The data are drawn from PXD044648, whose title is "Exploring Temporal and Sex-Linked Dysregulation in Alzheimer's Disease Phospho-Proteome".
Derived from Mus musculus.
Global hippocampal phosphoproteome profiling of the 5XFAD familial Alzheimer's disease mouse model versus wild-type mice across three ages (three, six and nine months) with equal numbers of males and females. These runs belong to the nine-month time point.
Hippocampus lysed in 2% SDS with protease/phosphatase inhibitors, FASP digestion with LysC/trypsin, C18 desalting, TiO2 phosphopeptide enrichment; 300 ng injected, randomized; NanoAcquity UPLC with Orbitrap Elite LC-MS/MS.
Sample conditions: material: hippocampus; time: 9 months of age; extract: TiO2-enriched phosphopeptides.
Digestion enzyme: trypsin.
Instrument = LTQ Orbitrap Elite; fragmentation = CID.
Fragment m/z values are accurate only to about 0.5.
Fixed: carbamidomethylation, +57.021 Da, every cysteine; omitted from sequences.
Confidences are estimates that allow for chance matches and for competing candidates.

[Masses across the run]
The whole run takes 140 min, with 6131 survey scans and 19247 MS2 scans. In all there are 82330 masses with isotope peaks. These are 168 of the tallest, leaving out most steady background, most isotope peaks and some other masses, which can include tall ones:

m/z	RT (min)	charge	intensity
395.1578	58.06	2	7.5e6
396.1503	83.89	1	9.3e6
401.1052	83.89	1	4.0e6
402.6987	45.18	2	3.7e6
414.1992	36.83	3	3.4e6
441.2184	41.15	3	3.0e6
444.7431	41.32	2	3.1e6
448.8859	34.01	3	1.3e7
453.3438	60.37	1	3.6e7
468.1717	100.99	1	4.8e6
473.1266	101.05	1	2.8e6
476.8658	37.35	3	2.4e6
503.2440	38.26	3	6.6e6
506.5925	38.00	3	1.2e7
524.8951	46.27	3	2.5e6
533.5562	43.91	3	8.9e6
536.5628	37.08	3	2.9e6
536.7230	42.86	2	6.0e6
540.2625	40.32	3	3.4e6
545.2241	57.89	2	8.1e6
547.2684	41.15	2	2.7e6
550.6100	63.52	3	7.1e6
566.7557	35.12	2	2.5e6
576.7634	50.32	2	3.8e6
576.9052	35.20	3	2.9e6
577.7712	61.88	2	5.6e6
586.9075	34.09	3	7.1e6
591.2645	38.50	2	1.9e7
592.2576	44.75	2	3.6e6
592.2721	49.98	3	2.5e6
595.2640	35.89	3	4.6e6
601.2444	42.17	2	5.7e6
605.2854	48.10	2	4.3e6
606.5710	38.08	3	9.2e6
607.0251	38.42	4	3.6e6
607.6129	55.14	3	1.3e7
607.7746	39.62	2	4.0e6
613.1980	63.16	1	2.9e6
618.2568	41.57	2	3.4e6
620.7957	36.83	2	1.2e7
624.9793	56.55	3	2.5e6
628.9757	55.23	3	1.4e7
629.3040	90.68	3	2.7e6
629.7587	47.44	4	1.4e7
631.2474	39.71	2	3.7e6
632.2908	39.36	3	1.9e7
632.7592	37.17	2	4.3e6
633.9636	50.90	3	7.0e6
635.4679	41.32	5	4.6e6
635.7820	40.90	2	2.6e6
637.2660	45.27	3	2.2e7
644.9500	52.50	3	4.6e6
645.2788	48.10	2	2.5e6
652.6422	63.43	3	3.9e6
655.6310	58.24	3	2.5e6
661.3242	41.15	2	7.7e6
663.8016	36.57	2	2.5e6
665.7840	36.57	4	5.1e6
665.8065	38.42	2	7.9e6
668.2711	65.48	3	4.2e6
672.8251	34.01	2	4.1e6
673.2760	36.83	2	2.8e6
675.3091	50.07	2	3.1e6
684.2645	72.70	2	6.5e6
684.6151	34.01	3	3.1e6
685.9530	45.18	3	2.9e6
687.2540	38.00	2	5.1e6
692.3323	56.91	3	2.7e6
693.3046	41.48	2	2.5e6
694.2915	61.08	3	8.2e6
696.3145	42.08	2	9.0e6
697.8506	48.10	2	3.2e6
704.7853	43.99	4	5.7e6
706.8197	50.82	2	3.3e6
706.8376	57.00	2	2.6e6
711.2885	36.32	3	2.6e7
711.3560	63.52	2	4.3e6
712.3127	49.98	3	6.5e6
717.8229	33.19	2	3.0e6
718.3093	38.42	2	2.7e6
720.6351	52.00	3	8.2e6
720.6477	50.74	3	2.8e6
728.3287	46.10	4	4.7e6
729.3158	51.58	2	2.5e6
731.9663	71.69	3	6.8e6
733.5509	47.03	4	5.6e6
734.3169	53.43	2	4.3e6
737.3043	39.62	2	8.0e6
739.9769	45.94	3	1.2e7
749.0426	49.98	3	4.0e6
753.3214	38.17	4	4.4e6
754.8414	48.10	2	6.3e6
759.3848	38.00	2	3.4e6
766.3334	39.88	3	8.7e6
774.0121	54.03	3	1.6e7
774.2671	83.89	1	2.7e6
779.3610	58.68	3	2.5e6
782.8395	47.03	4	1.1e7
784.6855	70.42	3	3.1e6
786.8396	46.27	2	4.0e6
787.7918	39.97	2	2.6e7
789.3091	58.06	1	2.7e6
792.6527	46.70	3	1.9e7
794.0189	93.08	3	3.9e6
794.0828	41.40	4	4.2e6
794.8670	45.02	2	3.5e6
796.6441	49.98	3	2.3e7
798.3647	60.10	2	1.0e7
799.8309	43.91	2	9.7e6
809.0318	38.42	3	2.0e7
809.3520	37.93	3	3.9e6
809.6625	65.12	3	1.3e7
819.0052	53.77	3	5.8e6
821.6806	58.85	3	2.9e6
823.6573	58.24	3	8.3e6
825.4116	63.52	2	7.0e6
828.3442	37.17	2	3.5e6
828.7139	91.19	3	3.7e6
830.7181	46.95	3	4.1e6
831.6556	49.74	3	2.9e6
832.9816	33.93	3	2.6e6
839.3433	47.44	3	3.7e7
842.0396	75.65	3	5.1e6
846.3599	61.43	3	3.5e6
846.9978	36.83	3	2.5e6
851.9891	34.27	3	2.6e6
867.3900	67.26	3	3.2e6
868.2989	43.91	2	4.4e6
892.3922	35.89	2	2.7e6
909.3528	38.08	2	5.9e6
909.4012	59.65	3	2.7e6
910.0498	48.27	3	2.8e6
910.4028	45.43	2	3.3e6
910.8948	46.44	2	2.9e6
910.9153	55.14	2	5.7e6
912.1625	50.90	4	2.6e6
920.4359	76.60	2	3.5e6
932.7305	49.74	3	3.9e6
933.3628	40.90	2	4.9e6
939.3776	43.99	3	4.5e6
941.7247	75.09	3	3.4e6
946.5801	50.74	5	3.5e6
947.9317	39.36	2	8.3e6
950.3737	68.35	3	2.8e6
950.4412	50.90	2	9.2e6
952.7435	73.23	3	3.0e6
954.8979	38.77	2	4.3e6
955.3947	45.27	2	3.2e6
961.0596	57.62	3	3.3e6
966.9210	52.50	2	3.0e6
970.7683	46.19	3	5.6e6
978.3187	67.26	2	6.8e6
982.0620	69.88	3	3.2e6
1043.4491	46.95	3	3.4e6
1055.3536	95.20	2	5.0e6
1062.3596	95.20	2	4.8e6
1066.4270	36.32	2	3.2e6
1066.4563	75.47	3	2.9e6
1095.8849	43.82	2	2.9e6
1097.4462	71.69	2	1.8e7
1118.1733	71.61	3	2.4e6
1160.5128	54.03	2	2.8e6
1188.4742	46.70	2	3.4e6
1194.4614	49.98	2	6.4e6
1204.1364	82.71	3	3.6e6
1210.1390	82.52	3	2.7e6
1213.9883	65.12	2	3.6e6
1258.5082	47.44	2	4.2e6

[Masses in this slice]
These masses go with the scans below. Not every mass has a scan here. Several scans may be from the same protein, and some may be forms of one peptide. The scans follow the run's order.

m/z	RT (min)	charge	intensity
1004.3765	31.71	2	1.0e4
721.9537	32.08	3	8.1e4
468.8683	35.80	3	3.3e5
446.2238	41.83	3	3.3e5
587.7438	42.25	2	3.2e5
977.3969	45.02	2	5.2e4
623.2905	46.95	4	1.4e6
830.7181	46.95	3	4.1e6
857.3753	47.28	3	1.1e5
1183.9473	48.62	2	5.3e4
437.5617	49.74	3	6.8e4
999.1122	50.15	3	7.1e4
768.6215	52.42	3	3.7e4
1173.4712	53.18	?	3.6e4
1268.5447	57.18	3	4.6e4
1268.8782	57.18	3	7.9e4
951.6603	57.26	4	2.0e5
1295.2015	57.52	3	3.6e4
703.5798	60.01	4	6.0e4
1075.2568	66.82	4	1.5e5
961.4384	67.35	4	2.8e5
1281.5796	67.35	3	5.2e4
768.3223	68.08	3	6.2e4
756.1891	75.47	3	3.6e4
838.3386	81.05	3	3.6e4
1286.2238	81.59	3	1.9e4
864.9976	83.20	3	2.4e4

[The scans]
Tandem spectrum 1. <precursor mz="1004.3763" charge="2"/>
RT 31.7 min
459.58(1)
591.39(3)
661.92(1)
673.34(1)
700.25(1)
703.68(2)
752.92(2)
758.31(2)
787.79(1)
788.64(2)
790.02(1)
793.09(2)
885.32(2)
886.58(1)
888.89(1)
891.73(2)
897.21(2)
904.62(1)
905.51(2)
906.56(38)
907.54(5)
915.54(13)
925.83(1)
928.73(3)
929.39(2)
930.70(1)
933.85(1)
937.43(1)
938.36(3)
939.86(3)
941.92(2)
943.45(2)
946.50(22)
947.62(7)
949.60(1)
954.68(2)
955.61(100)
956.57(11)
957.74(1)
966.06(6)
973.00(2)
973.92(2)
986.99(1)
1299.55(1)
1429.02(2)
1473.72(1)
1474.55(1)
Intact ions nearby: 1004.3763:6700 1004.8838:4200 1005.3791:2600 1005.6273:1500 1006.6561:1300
Call: THSREQS[Phospho]SQES[Phospho]GEETR
Match confidence: very weak, 30%
Runners-up: THSREQSS[Phospho]QES[Phospho]GEETR (very weak, 30%); THS[Phospho]REQSSQES[Phospho]GEETR (very weak, 15%); THSREQS[Phospho]S[Phospho]QESGEETR (very weak, 5%)
Matched peaks, assuming the first:
* 955.61 = precursor-H3PO4++
* 906.56 = b(7)+
* 907.54 = b(7)+ M+1
* 591.39 = y(5)+
* 1299.55 = y(11)-H3PO4+

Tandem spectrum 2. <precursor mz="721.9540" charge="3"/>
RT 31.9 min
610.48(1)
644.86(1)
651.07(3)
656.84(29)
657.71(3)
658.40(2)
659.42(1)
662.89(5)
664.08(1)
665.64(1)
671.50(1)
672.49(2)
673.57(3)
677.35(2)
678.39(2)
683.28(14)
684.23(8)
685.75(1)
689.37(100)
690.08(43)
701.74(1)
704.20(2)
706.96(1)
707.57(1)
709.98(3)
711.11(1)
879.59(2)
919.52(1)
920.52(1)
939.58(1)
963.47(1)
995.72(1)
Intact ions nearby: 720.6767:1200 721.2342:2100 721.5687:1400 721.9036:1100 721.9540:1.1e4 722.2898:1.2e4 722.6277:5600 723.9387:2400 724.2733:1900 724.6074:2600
Call: THSREQS[Phospho]S[Phospho]QESGEETRR
Match confidence: very weak, 10%
Runners-up: THS[Phospho]REQSS[Phospho]QESGEETRR (very weak, 10%); THS[Phospho]REQS[Phospho]SQESGEETRR (very weak, 10%); T[Phospho]HSREQSS[Phospho]QESGEETRR (very weak, 5%)
Matched peaks, assuming the first:
* 689.37 = precursor-H3PO4+++
* 656.84 = b(10)-H2O++

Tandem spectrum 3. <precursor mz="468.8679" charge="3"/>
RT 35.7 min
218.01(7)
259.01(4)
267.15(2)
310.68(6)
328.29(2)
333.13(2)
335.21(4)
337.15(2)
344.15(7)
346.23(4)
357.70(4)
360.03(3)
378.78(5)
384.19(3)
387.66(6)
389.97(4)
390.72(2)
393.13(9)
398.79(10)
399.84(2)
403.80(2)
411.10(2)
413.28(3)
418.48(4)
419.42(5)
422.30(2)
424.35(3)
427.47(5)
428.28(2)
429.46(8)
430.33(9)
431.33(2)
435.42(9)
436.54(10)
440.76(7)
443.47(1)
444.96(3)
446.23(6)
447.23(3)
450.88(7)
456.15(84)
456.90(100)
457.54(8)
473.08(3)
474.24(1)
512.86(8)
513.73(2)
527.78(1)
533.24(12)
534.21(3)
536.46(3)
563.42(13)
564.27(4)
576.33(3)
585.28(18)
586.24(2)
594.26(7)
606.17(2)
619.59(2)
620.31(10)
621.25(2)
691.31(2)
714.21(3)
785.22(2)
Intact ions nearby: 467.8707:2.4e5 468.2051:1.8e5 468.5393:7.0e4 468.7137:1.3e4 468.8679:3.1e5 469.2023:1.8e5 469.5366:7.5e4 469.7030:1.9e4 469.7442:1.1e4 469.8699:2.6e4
Call: S[Phospho]KSESDASSLDAK
Match confidence: weak, 60%
Runners-up: SKS[Phospho]ESDASSLDAK (very weak, 30%)
Matched peaks, assuming the first:
* 585.28 = b(11)-H2O++
* 533.24 = y(5)+
* 620.31 = y(6)+
* 393.13 = b(7)++
* 344.15 = b(7)-H3PO4++
* 594.26 = b(11)++
* 218.01 = y(2)+
* 387.66 = b(8)-H3PO4++
* 446.23 = y(4)+
* 310.68 = y(6)++
* 357.70 = b(6)++
* 346.23 = y(7)++
* 714.21 = b(6)+
* 534.21 = y(5)+ M+1
* 621.25 = y(6)+ M+1
* 333.13 = y(3)+
* 785.22 = b(7)+

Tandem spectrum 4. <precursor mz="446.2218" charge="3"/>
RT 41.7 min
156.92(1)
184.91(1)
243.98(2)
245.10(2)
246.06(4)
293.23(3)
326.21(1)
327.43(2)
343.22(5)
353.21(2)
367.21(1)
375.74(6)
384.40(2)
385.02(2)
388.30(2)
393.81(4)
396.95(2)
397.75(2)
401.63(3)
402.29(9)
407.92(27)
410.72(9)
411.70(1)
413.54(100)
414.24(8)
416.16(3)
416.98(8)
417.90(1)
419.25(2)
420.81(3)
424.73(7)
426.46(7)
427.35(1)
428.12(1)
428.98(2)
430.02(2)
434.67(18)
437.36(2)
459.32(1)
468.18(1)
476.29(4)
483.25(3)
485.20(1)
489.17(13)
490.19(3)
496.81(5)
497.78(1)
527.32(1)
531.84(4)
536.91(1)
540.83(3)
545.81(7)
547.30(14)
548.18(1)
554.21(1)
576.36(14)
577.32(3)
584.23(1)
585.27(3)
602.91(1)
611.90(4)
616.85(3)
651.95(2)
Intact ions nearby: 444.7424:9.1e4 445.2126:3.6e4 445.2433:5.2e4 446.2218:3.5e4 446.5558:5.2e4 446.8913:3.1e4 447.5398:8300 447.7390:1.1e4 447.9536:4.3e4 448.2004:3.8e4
Call: NEKLS[Phospho]PVSPSAK
Match confidence: very strong, 99%
Matched peaks:
* 413.54 = precursor-H3PO4+++
* 434.67 = y(9)-H3PO4++
* 547.30 = y(10)++
* 489.17 = y(5)+
* 402.29 = y(4)+
* 424.73 = b(7)++
* 343.22 = y(7)++
* 611.90 = y(11)++
* 483.25 = y(9)++
* 490.19 = y(5)+ M+1

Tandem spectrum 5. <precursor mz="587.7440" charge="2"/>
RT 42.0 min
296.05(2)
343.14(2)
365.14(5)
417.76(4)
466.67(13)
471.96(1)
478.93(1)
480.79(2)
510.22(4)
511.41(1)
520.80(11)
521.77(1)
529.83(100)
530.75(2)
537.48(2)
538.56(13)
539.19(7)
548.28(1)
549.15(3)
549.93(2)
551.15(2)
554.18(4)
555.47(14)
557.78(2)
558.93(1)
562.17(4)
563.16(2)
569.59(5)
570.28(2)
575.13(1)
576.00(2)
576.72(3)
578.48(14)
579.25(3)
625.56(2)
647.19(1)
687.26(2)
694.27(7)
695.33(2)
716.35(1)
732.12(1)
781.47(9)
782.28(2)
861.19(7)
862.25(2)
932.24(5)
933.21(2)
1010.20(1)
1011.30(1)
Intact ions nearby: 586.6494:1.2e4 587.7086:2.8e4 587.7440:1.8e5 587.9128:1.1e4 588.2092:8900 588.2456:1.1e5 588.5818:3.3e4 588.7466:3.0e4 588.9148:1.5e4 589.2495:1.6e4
Call: EIAS[Phospho]PSS[Phospho]PVK
Match confidence: strong, 90%
Runners-up: EIAS[Phospho]PS[Phospho]SPVK (very weak, 5%)
Matched peaks, assuming the first:
* 538.56 = precursor-H3PO4++
* 466.67 = y(8)++
* 694.27 = y(6)+
* 861.19 = y(7)+
* 932.24 = y(8)+
* 417.76 = y(8)-H3PO4++
* 510.22 = y(4)+
* 862.25 = y(7)+ M+1
* 296.05 = b(3)-H2O+
* 695.33 = y(6)+ M+1
* 933.21 = y(8)+ M+1
* 511.41 = y(4)+ M+1

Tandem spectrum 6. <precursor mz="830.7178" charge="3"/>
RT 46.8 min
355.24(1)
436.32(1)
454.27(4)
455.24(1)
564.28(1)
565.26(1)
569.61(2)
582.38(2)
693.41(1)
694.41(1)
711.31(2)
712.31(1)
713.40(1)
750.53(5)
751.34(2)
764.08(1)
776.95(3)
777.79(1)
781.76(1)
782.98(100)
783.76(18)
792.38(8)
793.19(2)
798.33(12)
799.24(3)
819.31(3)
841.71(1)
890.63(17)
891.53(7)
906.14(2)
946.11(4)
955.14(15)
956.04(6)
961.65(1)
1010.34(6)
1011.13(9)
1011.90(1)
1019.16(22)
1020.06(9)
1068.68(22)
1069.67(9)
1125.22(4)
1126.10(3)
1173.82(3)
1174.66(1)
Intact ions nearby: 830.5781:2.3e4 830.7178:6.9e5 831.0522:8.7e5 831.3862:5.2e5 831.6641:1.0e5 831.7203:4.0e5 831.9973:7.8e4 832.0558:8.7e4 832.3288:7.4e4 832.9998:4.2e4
Call: GSPIVQEPEEASEPKEESS[Phospho]PRK
Match confidence: moderate, 70%
Runners-up: GSPIVQEPEEASEPKEES[Phospho]SPRK (very weak, 15%)
Matched peaks, assuming the first:
* 782.98 = y(20)+++
* 1068.68 = y(18)++
* 1019.16 = y(17)++
* 890.63 = y(15)++
* 955.14 = y(16)++
* 798.33 = precursor-H3PO4+++
* 454.27 = b(5)+
* 946.11 = y(16)-H2O++
* 1173.82 = y(20)++
* 711.31 = b(7)+
* 582.38 = b(6)+
* 455.24 = b(5)+ M+1
* 712.31 = b(7)+ M+1

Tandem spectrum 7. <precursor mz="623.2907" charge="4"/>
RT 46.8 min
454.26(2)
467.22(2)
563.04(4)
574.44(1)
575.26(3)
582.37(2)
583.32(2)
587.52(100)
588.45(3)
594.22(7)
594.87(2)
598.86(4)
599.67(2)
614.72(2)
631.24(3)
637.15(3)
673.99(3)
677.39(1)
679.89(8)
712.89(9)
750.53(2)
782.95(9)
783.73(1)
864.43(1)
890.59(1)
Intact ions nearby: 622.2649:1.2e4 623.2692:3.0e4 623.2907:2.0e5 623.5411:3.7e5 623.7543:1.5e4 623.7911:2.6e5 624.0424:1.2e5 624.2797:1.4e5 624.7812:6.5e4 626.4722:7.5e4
Call: GSPIVQEPEEASEPKEESS[Phospho]PRK
Match confidence: weak, 40%
Runners-up: GSPIVQEPEEAS[Phospho]EPKEESSPRK (very weak, 35%); GSPIVQEPEEASEPKEES[Phospho]SPRK (very weak, 10%)
Matched peaks, assuming the first:
* 782.95 = y(20)+++
* 712.89 = y(12)++ or y(18)+++
* 679.89 = y(17)+++
* 594.22 = y(15)+++
* 454.26 = b(5)+

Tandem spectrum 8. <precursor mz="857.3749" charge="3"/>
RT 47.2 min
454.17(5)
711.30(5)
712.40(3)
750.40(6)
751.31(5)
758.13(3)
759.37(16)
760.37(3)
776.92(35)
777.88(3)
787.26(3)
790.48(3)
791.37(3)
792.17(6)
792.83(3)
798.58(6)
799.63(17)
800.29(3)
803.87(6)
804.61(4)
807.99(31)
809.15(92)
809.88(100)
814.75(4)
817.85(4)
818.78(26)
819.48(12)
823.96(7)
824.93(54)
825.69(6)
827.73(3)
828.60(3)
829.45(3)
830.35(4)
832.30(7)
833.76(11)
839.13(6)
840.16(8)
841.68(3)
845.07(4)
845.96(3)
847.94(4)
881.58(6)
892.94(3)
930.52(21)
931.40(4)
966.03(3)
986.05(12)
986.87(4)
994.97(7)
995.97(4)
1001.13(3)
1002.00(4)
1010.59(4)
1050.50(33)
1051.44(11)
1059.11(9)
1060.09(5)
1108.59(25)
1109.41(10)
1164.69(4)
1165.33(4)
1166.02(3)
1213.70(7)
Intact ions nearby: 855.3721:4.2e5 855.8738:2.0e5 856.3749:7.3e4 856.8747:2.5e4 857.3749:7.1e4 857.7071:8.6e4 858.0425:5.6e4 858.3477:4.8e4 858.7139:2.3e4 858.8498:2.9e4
Call: GSPIVQEPEEAS[Phospho]EPKEESS[Phospho]PRK
Match confidence: weak, 45%
Runners-up: GSPIVQEPEEASEPKEES[Phospho]S[Phospho]PRK (very weak, 30%); GSPIVQEPEEAS[Phospho]EPKEES[Phospho]SPRK (very weak, 10%)
Matched peaks, assuming the first:
* 824.93 = precursor-H3PO4+++
* 776.92 = y(20)-H3PO4+++ or y(19)+++
* 1108.59 = y(18)++
* 930.52 = y(15)++
* 986.05 = y(16)-H2O++
* 1059.11 = y(17)++
* 994.97 = y(16)++
* 1213.70 = y(20)++
* 454.17 = b(5)+
* 711.30 = b(7)+
* 712.40 = b(7)+ M+1

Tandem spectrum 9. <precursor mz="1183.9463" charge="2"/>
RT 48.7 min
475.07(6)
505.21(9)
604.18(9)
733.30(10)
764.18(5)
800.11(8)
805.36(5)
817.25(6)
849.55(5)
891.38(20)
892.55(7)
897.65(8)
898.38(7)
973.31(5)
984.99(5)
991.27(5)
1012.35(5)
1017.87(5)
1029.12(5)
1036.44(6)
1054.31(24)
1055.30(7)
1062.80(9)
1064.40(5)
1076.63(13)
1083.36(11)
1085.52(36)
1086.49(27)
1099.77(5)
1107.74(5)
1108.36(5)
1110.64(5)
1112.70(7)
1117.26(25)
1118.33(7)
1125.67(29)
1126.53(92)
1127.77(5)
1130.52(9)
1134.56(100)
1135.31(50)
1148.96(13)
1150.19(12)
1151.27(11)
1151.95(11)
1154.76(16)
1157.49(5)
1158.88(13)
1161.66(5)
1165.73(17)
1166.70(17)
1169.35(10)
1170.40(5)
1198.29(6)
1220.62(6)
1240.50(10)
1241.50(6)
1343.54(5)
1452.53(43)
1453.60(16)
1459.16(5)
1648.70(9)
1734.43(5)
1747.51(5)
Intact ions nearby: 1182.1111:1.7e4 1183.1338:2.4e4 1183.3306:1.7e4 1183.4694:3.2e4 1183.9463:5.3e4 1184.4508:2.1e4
Call: QDGSSS[Phospho]ASDPDADYSAEVNDEK
Match confidence: weak, 45%
Runners-up: QDGSSSAS[Phospho]DPDADYSAEVNDEK (very weak, 30%); QDGSS[Phospho]SASDPDADYSAEVNDEK (very weak, 10%); QDGS[Phospho]SSASDPDADYSAEVNDEK (very weak, 10%)
Matched peaks, assuming the first:
* 1134.56 = precursor-H3PO4++
* 1452.53 = y(13)+
* 1054.31 = y(9)+
* 891.38 = y(8)+
* 1453.60 = y(13)+ M+1
* 1169.35 = y(10)+
* 733.30 = y(6)+
* 1240.50 = y(11)+
* 1062.80 = y(20)++
* 505.21 = y(4)+
* 604.18 = y(5)+
* 800.11 = b(8)+
* 892.55 = y(8)+ M+1
* 1055.30 = y(9)+ M+1
* 475.07 = b(5)+
* 1241.50 = y(11)+ M+1
* 1198.29 = b(12)+
* 1036.44 = y(9)-H2O+
* 817.25 = b(9)-H3PO4+
* 984.99 = y(19)-H3PO4++
* 1012.35 = b(10)+

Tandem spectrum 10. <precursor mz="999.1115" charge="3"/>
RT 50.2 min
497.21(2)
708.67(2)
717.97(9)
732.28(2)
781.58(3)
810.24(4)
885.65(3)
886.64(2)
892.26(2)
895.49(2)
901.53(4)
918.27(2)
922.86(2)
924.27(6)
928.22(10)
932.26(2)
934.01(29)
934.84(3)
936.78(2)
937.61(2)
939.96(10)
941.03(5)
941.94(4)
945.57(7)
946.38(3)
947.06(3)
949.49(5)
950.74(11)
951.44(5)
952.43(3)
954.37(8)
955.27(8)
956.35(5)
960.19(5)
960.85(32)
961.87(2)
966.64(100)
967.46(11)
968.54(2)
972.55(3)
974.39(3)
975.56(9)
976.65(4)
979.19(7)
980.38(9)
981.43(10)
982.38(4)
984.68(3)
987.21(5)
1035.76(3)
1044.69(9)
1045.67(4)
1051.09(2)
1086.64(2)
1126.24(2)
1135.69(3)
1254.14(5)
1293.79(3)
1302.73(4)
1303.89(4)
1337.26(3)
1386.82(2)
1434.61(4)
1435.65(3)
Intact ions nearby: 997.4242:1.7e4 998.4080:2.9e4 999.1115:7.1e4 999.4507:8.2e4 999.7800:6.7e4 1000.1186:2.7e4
Call: SHS[Phospho]PTHT[Phospho]PTPETKPPTEDELHQQIK
Match confidence: very weak, 20%
Runners-up: S[Phospho]HSPTHT[Phospho]PTPETKPPTEDELHQQIK (very weak, 20%); S[Phospho]HS[Phospho]PTHTPTPETKPPTEDELHQQIK (very weak, 10%); SHS[Phospho]PTHTPT[Phospho]PETKPPTEDELHQQIK (very weak, 10%)
Matched peaks, assuming the first:
* 966.64 = precursor-H3PO4+++
* 950.74 = b(24)+++
* 717.97 = y(12)++
* 1044.69 = y(18)++
* 945.57 = y(16)++
* 1302.73 = y(22)++
* 1434.61 = y(12)+
* 810.24 = b(7)-H3PO4+
* 1435.65 = y(12)+ M+1
* 1337.26 = y(23)-H3PO4++
* 732.28 = b(13)-H3PO4++
* 895.49 = y(7)+

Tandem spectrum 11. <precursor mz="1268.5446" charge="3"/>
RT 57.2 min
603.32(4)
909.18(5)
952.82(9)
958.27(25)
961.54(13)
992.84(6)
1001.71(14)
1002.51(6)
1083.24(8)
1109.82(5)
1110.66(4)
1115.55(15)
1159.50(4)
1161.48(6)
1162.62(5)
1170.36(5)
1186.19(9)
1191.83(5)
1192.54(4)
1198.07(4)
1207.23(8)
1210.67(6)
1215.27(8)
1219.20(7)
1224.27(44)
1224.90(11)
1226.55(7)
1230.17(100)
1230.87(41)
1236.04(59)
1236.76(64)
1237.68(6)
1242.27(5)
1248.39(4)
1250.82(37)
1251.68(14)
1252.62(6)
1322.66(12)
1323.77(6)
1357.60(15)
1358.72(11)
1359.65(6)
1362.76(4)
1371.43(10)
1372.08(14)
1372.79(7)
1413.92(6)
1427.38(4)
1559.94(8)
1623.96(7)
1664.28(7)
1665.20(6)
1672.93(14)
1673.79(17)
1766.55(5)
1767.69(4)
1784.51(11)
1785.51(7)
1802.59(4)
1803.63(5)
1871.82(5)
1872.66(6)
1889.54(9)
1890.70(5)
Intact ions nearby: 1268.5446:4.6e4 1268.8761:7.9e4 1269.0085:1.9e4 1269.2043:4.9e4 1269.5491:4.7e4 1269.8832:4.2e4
Call: ETTQPETCDGHGCETVSPSNSATPVSLGVQS[Phospho]PEHK
Match confidence: strong, 85%
Matched peaks:
* 1236.04 = precursor-H3PO4+++
* 1224.27 = b(23)++
* 958.27 = y(18)++
* 1115.55 = y(31)+++
* 1357.60 = y(12)+
* 1372.08 = y(26)++
* 1001.71 = y(19)++
* 1672.93 = y(31)++
* 961.54 = y(8)+
* 1784.51 = b(16)-H2O+
* 1358.72 = y(12)+ M+1
* 1186.19 = y(33)-H2O+++ or y(33)-NH3+++
* 952.82 = y(19)-H3PO4++
* 1889.54 = b(17)+
* 1559.94 = y(29)++
* 1785.51 = b(16)-H2O+ M+1
* 1872.66 = b(17)-NH3+
* 1161.48 = y(10)+
* 1803.63 = b(16)+ M+1
* 1890.70 = b(17)+ M+1
* 1362.76 = y(26)-H2O++
* 1802.59 = b(16)+

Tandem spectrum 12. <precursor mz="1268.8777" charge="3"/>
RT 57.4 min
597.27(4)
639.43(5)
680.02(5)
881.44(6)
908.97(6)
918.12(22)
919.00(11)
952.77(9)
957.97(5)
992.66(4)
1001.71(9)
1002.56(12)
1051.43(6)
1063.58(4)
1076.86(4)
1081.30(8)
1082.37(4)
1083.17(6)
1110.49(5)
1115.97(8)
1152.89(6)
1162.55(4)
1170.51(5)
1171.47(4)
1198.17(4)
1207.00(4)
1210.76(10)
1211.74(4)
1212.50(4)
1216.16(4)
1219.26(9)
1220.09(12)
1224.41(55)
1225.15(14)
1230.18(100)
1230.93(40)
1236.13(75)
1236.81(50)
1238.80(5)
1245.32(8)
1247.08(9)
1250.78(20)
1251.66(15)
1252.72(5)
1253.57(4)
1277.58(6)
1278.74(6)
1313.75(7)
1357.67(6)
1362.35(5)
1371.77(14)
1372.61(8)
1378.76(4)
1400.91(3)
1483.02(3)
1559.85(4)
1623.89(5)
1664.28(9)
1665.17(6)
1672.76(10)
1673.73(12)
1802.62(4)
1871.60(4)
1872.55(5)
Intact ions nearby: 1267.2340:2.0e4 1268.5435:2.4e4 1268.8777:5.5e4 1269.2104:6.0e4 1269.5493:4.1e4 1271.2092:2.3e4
Call: ETTQPETCDGHGCETVS[Phospho]PSNSATPVSLGVQSPEHK via the M+1 peak
Match confidence: moderate, 65%
Runners-up: ETTQPETCDGHGCETVSPS[Phospho]NSATPVSLGVQSPEHK via the M+1 peak (very weak, 10%); ETTQPETCDGHGCETVSPSNS[Phospho]ATPVSLGVQSPEHK via the M+1 peak (very weak, 10%)
Matched peaks, assuming the first:
* 1236.13 = precursor-H3PO4+++
* 918.12 = y(18)++
* 1371.77 = y(26)++
* 1220.09 = b(34)+++ or y(34)-NH3+++
* 1672.76 = y(31)++
* 1001.71 = y(19)++
* 952.77 = y(19)-H3PO4++
* 1115.97 = y(31)+++
* 881.44 = y(8)+
* 1277.58 = y(12)+
* 1623.89 = y(31)-H3PO4++
* 639.43 = y(12)++
* 1872.55 = b(17)-H3PO4+ M+1
* 1871.60 = b(17)-H3PO4+
* 1378.76 = y(13)+
* 1063.58 = y(10)-H2O+
* 1559.85 = y(29)++
* 1162.55 = y(11)-H2O+
* 1802.62 = b(16)+
* 597.27 = y(5)+

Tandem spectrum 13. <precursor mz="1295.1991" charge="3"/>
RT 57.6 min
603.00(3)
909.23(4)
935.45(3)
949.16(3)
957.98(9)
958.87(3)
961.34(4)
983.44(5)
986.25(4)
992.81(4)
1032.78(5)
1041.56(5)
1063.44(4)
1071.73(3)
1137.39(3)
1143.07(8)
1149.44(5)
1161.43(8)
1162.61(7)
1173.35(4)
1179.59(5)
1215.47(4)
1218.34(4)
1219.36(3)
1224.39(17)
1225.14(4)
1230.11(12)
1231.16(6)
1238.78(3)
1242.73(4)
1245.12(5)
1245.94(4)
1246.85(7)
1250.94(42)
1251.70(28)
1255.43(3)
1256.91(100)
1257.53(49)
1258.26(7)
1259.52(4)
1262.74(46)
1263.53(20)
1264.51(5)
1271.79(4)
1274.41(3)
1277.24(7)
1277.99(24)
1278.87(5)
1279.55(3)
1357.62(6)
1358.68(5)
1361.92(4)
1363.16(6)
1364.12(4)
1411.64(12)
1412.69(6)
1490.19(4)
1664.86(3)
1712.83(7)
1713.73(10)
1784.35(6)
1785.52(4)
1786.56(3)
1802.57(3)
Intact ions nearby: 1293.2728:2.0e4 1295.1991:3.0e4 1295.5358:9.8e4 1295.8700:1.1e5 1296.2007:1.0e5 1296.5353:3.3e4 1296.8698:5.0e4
Compared with scan 11, this peptide measures about 79.96 Da heavier. The peaks in common include that scan's b(16)+, y(8)+, y(10)+, y(12)+ and y(18)++. Shifted by that mass, divided by the ion's charge: that scan's y(19)++ to 1041.56, y(26)++ to 1411.64.
Call: ETTQPETCDGHGCETVS[Phospho]PSNSATPVSLGVQS[Phospho]PEHK
Match confidence: moderate, 65%
Runners-up: ETTQPETCDGHGCETVS[Phospho]PSNSATPVS[Phospho]LGVQSPEHK (very weak, 5%)
Matched peaks, assuming the first:
* 1262.74 = precursor-H3PO4+++
* 1277.99 = y(23)-NH3++
* 1411.64 = y(26)++
* 1713.73 = y(16)-NH3+
* 957.98 = y(18)++
* 1161.43 = y(10)+
* 1357.62 = y(12)+
* 1358.68 = y(12)+ M+1
* 1041.56 = y(19)++
* 1063.44 = y(10)-H3PO4+
* 961.34 = y(8)+
* 1259.52 = y(12)-H3PO4+
* 1802.57 = b(16)+

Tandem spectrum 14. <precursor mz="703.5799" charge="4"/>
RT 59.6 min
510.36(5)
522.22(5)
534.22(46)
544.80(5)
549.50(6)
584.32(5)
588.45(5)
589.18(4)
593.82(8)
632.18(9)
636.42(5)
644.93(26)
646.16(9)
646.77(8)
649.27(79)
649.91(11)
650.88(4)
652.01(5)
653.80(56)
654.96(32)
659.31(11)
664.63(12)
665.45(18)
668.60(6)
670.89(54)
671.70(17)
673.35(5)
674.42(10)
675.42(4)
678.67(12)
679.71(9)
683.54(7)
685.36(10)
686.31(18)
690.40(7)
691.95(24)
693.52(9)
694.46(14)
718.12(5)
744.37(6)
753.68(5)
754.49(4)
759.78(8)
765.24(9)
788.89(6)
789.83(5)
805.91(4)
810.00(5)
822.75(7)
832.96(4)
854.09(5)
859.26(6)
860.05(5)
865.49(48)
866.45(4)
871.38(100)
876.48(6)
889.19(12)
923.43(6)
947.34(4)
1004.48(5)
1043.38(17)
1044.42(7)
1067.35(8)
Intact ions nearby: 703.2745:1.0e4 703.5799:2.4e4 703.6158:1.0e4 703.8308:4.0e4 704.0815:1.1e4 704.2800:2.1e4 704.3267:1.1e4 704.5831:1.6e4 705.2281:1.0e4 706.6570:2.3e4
Call: TVPAT[Phospho]PPRTGS[Phospho]PLTVATGNDQAATEAK
Match confidence: very weak, 25%
Runners-up: T[Phospho]VPATPPRTGS[Phospho]PLTVATGNDQAATEAK (very weak, 10%); TVPATPPRTGS[Phospho]PLT[Phospho]VATGNDQAATEAK (very weak, 10%); T[Phospho]VPAT[Phospho]PPRTGSPLTVATGNDQAATEAK (very weak, 5%)
Matched peaks, assuming the first:
* 871.38 = y(25)+++
* 744.37 = b(7)+
* 854.09 = b(16)++
* 1004.48 = y(10)+

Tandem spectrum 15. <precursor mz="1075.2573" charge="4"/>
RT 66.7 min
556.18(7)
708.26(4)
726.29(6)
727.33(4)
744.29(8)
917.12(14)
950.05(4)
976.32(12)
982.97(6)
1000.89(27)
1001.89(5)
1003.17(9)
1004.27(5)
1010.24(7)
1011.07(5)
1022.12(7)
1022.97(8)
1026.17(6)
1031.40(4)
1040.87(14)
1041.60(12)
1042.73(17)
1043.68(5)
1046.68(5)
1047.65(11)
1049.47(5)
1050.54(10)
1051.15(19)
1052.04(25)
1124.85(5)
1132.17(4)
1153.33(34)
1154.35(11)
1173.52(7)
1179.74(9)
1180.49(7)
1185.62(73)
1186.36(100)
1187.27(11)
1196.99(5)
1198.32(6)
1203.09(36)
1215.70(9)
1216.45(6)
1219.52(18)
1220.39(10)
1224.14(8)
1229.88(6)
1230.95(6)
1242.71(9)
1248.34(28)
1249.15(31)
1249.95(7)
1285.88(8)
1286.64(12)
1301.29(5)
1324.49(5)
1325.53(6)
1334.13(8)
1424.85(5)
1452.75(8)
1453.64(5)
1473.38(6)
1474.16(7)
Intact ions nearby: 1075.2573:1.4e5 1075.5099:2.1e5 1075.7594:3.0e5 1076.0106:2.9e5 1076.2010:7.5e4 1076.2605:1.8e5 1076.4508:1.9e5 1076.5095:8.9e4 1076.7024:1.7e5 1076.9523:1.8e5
Call: TPEDISTPPEGTKPCLQTPVTSERGS[Phospho]PIVQEPEEASEPK
Match confidence: very weak, 30%
Runners-up: TPEDISTPPEGTKPCLQTPVTSERGSPIVQEPEEAS[Phospho]EPK (very weak, 30%); TPEDISTPPEGTKPCLQTPVTS[Phospho]ERGSPIVQEPEEASEPK (very weak, 5%)
Matched peaks, assuming the first:
* 1185.62 = y(32)+++
* 1153.33 = y(31)+++
* 1248.34 = y(34)+++
* 1051.15 = precursor-H3PO4++++
* 1219.52 = y(33)+++
* 917.12 = y(16)++ or b(26)-H3PO4+++
* 1242.71 = y(11)+
* 744.29 = b(7)+
* 1224.14 = y(22)++
* 1452.75 = y(13)+
* 1173.52 = y(21)++
* 556.18 = b(5)+
* 1473.38 = y(26)++
* 1453.64 = y(13)+ M+1
* 1049.47 = b(10)-H2O+

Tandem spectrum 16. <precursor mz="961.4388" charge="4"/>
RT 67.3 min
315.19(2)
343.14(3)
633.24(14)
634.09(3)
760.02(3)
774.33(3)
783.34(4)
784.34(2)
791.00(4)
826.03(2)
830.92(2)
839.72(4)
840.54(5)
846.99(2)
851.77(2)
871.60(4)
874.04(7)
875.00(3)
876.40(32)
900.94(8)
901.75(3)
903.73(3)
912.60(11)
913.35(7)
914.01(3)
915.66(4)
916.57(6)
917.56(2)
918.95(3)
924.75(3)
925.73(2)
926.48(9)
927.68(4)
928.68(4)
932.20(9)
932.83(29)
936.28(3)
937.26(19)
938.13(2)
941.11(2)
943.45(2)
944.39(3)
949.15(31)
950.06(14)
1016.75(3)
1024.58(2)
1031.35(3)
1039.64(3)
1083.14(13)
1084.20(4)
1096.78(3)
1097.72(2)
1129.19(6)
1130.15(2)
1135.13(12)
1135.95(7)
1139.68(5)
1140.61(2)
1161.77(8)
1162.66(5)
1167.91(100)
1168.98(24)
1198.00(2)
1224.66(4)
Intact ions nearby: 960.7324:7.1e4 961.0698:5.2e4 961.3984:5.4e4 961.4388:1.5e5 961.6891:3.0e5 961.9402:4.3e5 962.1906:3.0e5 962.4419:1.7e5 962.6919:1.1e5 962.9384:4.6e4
Call: ATAVPDSLCKT[Phospho]PEDIST[Phospho]PPEGTKPCLQTPVTSER
Match confidence: weak, 40%
Runners-up: ATAVPDS[Phospho]LCKTPEDIST[Phospho]PPEGTKPCLQTPVTSER (very weak, 20%); ATAVPDSLCKT[Phospho]PEDIS[Phospho]TPPEGTKPCLQTPVTSER (very weak, 10%)
Matched peaks, assuming the first:
* 1167.91 = y(30)+++
* 949.15 = y(17)++
* 937.26 = precursor-H3PO4++++
* 633.24 = y(17)+++
* 1083.14 = y(19)++
* 900.94 = y(16)++
* 1161.77 = y(30)-H2O+++
* 1139.68 = y(20)++
* 791.00 = b(15)-H3PO4++
* 1224.66 = b(11)+
* 1039.64 = y(18)++
* 343.14 = b(4)+

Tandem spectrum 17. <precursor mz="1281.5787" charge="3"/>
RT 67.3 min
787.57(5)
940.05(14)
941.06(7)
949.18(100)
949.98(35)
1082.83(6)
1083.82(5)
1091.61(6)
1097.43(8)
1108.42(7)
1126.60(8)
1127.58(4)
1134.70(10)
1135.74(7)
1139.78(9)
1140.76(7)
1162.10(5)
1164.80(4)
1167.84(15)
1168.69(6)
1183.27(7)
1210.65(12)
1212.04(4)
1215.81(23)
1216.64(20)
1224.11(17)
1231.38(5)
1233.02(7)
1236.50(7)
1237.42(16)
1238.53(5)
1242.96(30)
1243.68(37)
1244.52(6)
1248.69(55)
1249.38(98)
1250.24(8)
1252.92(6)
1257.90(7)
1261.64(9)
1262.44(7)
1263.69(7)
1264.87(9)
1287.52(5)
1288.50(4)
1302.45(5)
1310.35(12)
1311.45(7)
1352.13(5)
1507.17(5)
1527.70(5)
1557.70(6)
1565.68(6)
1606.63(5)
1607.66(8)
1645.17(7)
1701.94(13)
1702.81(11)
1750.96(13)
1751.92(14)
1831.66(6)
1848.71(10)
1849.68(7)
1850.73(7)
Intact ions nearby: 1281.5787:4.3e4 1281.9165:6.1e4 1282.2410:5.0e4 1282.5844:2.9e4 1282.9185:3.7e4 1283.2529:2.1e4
Call: ATAVPDS[Phospho]LCKTPEDIST[Phospho]PPEGTKPCLQTPVTSER
Match confidence: weak, 40%
Runners-up: ATAVPDS[Phospho]LCKTPEDIS[Phospho]TPPEGTKPCLQTPVTSER (very weak, 20%); ATAVPDSLCKT[Phospho]PEDIST[Phospho]PPEGTKPCLQTPVTSER (very weak, 10%); ATAVPDSLCKT[Phospho]PEDIS[Phospho]TPPEGTKPCLQTPVTSER (very weak, 5%)
Matched peaks, assuming the first:
* 949.18 = y(17)++
* 1249.38 = precursor-H3PO4+++
* 1167.84 = y(30)+++
* 940.05 = y(17)-H2O++
* 1701.94 = y(30)-H3PO4++
* 1750.96 = y(30)++
* 1310.35 = y(23)++
* 1848.71 = b(17)-H3PO4+
* 1261.64 = y(22)++
* 1139.78 = y(20)++
* 1126.60 = b(11)-H3PO4+ or b(20)-H2O++
* 1849.68 = b(17)-H3PO4+ M+1
* 1565.68 = b(14)+
* 787.57 = y(14)++
* 1287.52 = y(11)+
* 1527.70 = b(27)++
* 1288.50 = y(11)+ M+1

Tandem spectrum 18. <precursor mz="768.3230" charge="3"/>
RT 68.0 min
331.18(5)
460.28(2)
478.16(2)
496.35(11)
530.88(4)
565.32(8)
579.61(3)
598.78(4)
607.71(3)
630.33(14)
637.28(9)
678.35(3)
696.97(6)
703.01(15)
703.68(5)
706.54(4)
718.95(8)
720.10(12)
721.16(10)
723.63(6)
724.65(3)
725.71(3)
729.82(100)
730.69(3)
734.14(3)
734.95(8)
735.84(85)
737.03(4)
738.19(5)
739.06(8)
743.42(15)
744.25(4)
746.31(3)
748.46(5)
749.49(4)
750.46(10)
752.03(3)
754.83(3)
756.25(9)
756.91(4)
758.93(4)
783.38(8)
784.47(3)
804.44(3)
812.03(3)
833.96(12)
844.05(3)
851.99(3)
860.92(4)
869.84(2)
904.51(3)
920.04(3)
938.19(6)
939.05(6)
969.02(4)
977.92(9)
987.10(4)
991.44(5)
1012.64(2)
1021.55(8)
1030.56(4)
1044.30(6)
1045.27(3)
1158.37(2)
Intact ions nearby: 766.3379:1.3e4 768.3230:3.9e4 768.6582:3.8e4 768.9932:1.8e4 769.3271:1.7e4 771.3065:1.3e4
Call: HEGLAET[Phospho]PETS[Phospho]PESLSFSPK
Match confidence: moderate, 80%
Runners-up: HEGLAETPET[Phospho]S[Phospho]PESLSFSPK (very weak, 15%)
Matched peaks, assuming the first:
* 735.84 = precursor-H3PO4+++
* 743.42 = y(13)++
* 630.33 = y(11)++
* 833.96 = y(14)++
* 496.35 = y(9)++
* 637.28 = b(6)+
* 977.92 = b(17)-H2O++
* 565.32 = y(5)+
* 1044.30 = b(9)+
* 991.44 = y(9)+
* 331.18 = y(3)+
* 530.88 = y(10)-H3PO4++
* 607.71 = b(11)-H3PO4++
* 1045.27 = b(9)+ M+1
* 678.35 = y(6)+
* 869.84 = b(15)++
* 460.28 = y(4)-H2O+
* 478.16 = y(4)+
* 1158.37 = y(10)+

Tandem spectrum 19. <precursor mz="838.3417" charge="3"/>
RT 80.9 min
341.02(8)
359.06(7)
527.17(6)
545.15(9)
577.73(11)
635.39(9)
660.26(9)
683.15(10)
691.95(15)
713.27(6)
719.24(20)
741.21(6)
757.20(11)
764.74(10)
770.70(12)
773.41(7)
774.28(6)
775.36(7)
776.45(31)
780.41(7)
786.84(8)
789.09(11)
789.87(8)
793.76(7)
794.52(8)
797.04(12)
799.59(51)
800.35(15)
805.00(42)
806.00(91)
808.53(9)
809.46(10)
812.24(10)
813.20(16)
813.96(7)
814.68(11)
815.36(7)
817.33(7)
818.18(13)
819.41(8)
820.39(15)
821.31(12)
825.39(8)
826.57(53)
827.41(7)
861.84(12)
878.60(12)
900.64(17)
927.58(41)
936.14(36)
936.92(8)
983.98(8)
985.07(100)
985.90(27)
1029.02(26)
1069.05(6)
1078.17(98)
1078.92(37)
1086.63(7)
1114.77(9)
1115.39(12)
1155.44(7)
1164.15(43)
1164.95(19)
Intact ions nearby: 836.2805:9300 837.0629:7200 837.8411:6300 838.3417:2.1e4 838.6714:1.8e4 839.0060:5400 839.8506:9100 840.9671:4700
Call: ADGDWDDQEVLDYFS[Phospho]DKESAK
Match confidence: moderate, 80%
Runners-up: ADGDWDDQEVLDYFSDKES[Phospho]AK (very weak, 15%)
Matched peaks, assuming the first:
* 985.07 = y(16)++
* 1078.17 = y(17)++
* 826.57 = b(14)-H2O++
* 1164.15 = y(19)++
* 927.58 = y(15)++ or b(16)-H3PO4++
* 936.14 = y(16)-H3PO4++
* 776.45 = y(19)+++
* 1029.02 = y(17)-H3PO4++
* 719.24 = y(17)+++
* 691.95 = y(11)++
* 797.04 = y(13)-H2O++
* 878.60 = y(15)-H3PO4++
* 577.73 = y(9)++
* 757.20 = b(7)-H2O+ or y(13)-H3PO4++
* 635.39 = y(10)++
* 545.15 = b(5)+
* 660.26 = b(6)+
* 341.02 = b(4)-H2O+
* 775.36 = b(7)+
* 1086.63 = y(18)-H3PO4++
* 359.06 = b(4)+
* 741.21 = y(12)++
* 527.17 = b(5)-H2O+
* 1069.05 = y(17)-H2O++

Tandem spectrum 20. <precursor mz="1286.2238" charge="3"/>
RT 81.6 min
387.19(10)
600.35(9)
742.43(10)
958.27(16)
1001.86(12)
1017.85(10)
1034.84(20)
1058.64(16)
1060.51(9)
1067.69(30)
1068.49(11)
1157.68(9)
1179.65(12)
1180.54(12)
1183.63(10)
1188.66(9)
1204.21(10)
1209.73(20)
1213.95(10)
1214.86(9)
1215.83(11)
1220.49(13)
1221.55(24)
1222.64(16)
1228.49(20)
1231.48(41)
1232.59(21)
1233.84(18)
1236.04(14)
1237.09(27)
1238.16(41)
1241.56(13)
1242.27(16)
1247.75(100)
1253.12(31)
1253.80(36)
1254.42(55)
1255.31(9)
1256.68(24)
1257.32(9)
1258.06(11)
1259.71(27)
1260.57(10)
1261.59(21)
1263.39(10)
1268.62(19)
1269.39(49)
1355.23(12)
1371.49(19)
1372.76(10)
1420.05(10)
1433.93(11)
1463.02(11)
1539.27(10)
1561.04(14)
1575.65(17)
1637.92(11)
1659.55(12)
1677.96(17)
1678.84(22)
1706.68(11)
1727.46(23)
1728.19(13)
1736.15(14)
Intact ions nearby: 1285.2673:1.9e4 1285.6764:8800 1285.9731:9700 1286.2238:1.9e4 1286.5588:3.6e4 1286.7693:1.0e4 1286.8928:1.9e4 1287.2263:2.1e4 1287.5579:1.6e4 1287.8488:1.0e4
Call: no peptide assigned

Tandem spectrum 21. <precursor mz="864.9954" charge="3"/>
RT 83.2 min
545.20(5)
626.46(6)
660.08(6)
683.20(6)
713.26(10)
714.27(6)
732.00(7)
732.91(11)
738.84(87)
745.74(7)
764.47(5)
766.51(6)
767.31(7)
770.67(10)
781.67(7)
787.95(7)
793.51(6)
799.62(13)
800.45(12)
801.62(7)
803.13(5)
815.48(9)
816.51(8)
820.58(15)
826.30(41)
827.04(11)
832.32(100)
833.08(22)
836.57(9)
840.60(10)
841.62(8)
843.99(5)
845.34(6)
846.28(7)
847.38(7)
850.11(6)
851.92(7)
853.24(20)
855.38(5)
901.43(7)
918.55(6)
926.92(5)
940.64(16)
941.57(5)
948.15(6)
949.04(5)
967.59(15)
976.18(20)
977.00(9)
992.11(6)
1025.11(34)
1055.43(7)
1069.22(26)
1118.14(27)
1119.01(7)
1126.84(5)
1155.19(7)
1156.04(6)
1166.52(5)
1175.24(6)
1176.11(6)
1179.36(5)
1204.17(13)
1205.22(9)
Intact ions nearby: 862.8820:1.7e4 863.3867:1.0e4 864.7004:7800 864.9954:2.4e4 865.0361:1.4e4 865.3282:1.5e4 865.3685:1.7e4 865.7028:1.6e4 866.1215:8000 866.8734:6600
Call: ADGDWDDQEVLDY[Phospho]FS[Phospho]DKESAK
Match confidence: moderate, 65%
Runners-up: ADGDWDDQEVLDYFS[Phospho]DKES[Phospho]AK (very weak, 20%); ADGDWDDQEVLDY[Phospho]FSDKES[Phospho]AK (very weak, 10%)
Matched peaks, assuming the first:
* 832.32 = precursor-H3PO4+++
* 826.30 = y(7)-H2O+
* 1025.11 = y(16)++
* 1118.14 = y(17)++
* 1069.22 = y(17)-H3PO4++
* 976.18 = y(16)-H3PO4++
* 967.59 = y(15)++ or b(16)-H3PO4++
* 1204.17 = y(19)++
* 660.08 = b(6)+
* 918.55 = y(15)-H3PO4++
* 545.20 = b(5)+

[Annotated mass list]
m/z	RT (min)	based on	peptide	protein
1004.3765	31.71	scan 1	THSREQS[Phospho]SQES[Phospho]GEETR (site uncertain)	Chgb
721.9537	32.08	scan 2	THSREQS[Phospho]S[Phospho]QESGEETRR (only a guess)	Chgb, if the peptide is right
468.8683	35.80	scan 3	S[Phospho]KSESDASSLDAK (site uncertain)	Ank2
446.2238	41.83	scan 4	NEKLS[Phospho]PVSPSAK	Ank2
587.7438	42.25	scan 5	EIAS[Phospho]PSS[Phospho]PVK (site uncertain)	Ank2
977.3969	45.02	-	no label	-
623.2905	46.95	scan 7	GSPIVQEPEEASEPKEESS[Phospho]PRK (site uncertain)	Ank2
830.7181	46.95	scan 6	GSPIVQEPEEASEPKEESS[Phospho]PRK (site uncertain)	Ank2
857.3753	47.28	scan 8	GSPIVQEPEEAS[Phospho]EPKEESS[Phospho]PRK (site uncertain)	Ank2
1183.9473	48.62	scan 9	QDGSSS[Phospho]ASDPDADYSAEVNDEK (site uncertain)	Ank2
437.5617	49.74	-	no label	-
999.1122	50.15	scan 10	SHS[Phospho]PTHT[Phospho]PTPETKPPTEDELHQQIK (only a guess)	Rgs7, if the peptide is right
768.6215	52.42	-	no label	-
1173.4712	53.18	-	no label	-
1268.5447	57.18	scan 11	ETTQPETCDGHGCETVSPSNSATPVSLGVQS[Phospho]PEHK	Ank2
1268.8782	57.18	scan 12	ETTQPETCDGHGCETVS[Phospho]PSNSATPVSLGVQSPEHK via the M+1 peak (uncertain)	Ank2, if the peptide is right
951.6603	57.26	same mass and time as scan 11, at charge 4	ETTQPETCDGHGCETVSPSNSATPVSLGVQS[Phospho]PEHK	Ank2
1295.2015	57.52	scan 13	ETTQPETCDGHGCETVS[Phospho]PSNSATPVSLGVQS[Phospho]PEHK (uncertain)	Ank2, if the peptide is right
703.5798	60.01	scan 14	TVPAT[Phospho]PPRTGS[Phospho]PLTVATGNDQAATEAK (only a guess)	Sgip1, if the peptide is right
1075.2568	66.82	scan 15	TPEDISTPPEGTKPCLQTPVTSERGS[Phospho]PIVQEPEEASEPK (only a guess)	Ank2, if the peptide is right
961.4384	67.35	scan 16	ATAVPDSLCKT[Phospho]PEDIST[Phospho]PPEGTKPCLQTPVTSER (only a guess)	Ank2, if the peptide is right
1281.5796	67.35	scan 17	ATAVPDS[Phospho]LCKTPEDIST[Phospho]PPEGTKPCLQTPVTSER (only a guess)	Ank2, if the peptide is right
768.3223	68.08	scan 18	HEGLAET[Phospho]PETS[Phospho]PESLSFSPK (site uncertain)	Ank2
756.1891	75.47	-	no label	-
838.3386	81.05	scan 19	ADGDWDDQEVLDYFS[Phospho]DKESAK (site uncertain)	Bclaf1
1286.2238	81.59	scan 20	no label	-
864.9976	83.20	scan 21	ADGDWDDQEVLDY[Phospho]FS[Phospho]DKESAK (site uncertain)	Bclaf1

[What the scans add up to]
- Scans 3, 4, 5, 6, 7, 8, 9, 11 and 18: 7 peptides of Ankyrin-2 (Ank2, Q8C8R3). These scans cover residues 1812-1823, 2196-2215, 2576-2597, 2725-2759, 2821-2830, 3341-3353 and 3763-3784 of its 3898 residues. Scans 12, 13, 15, 16 and 17 may belong here too.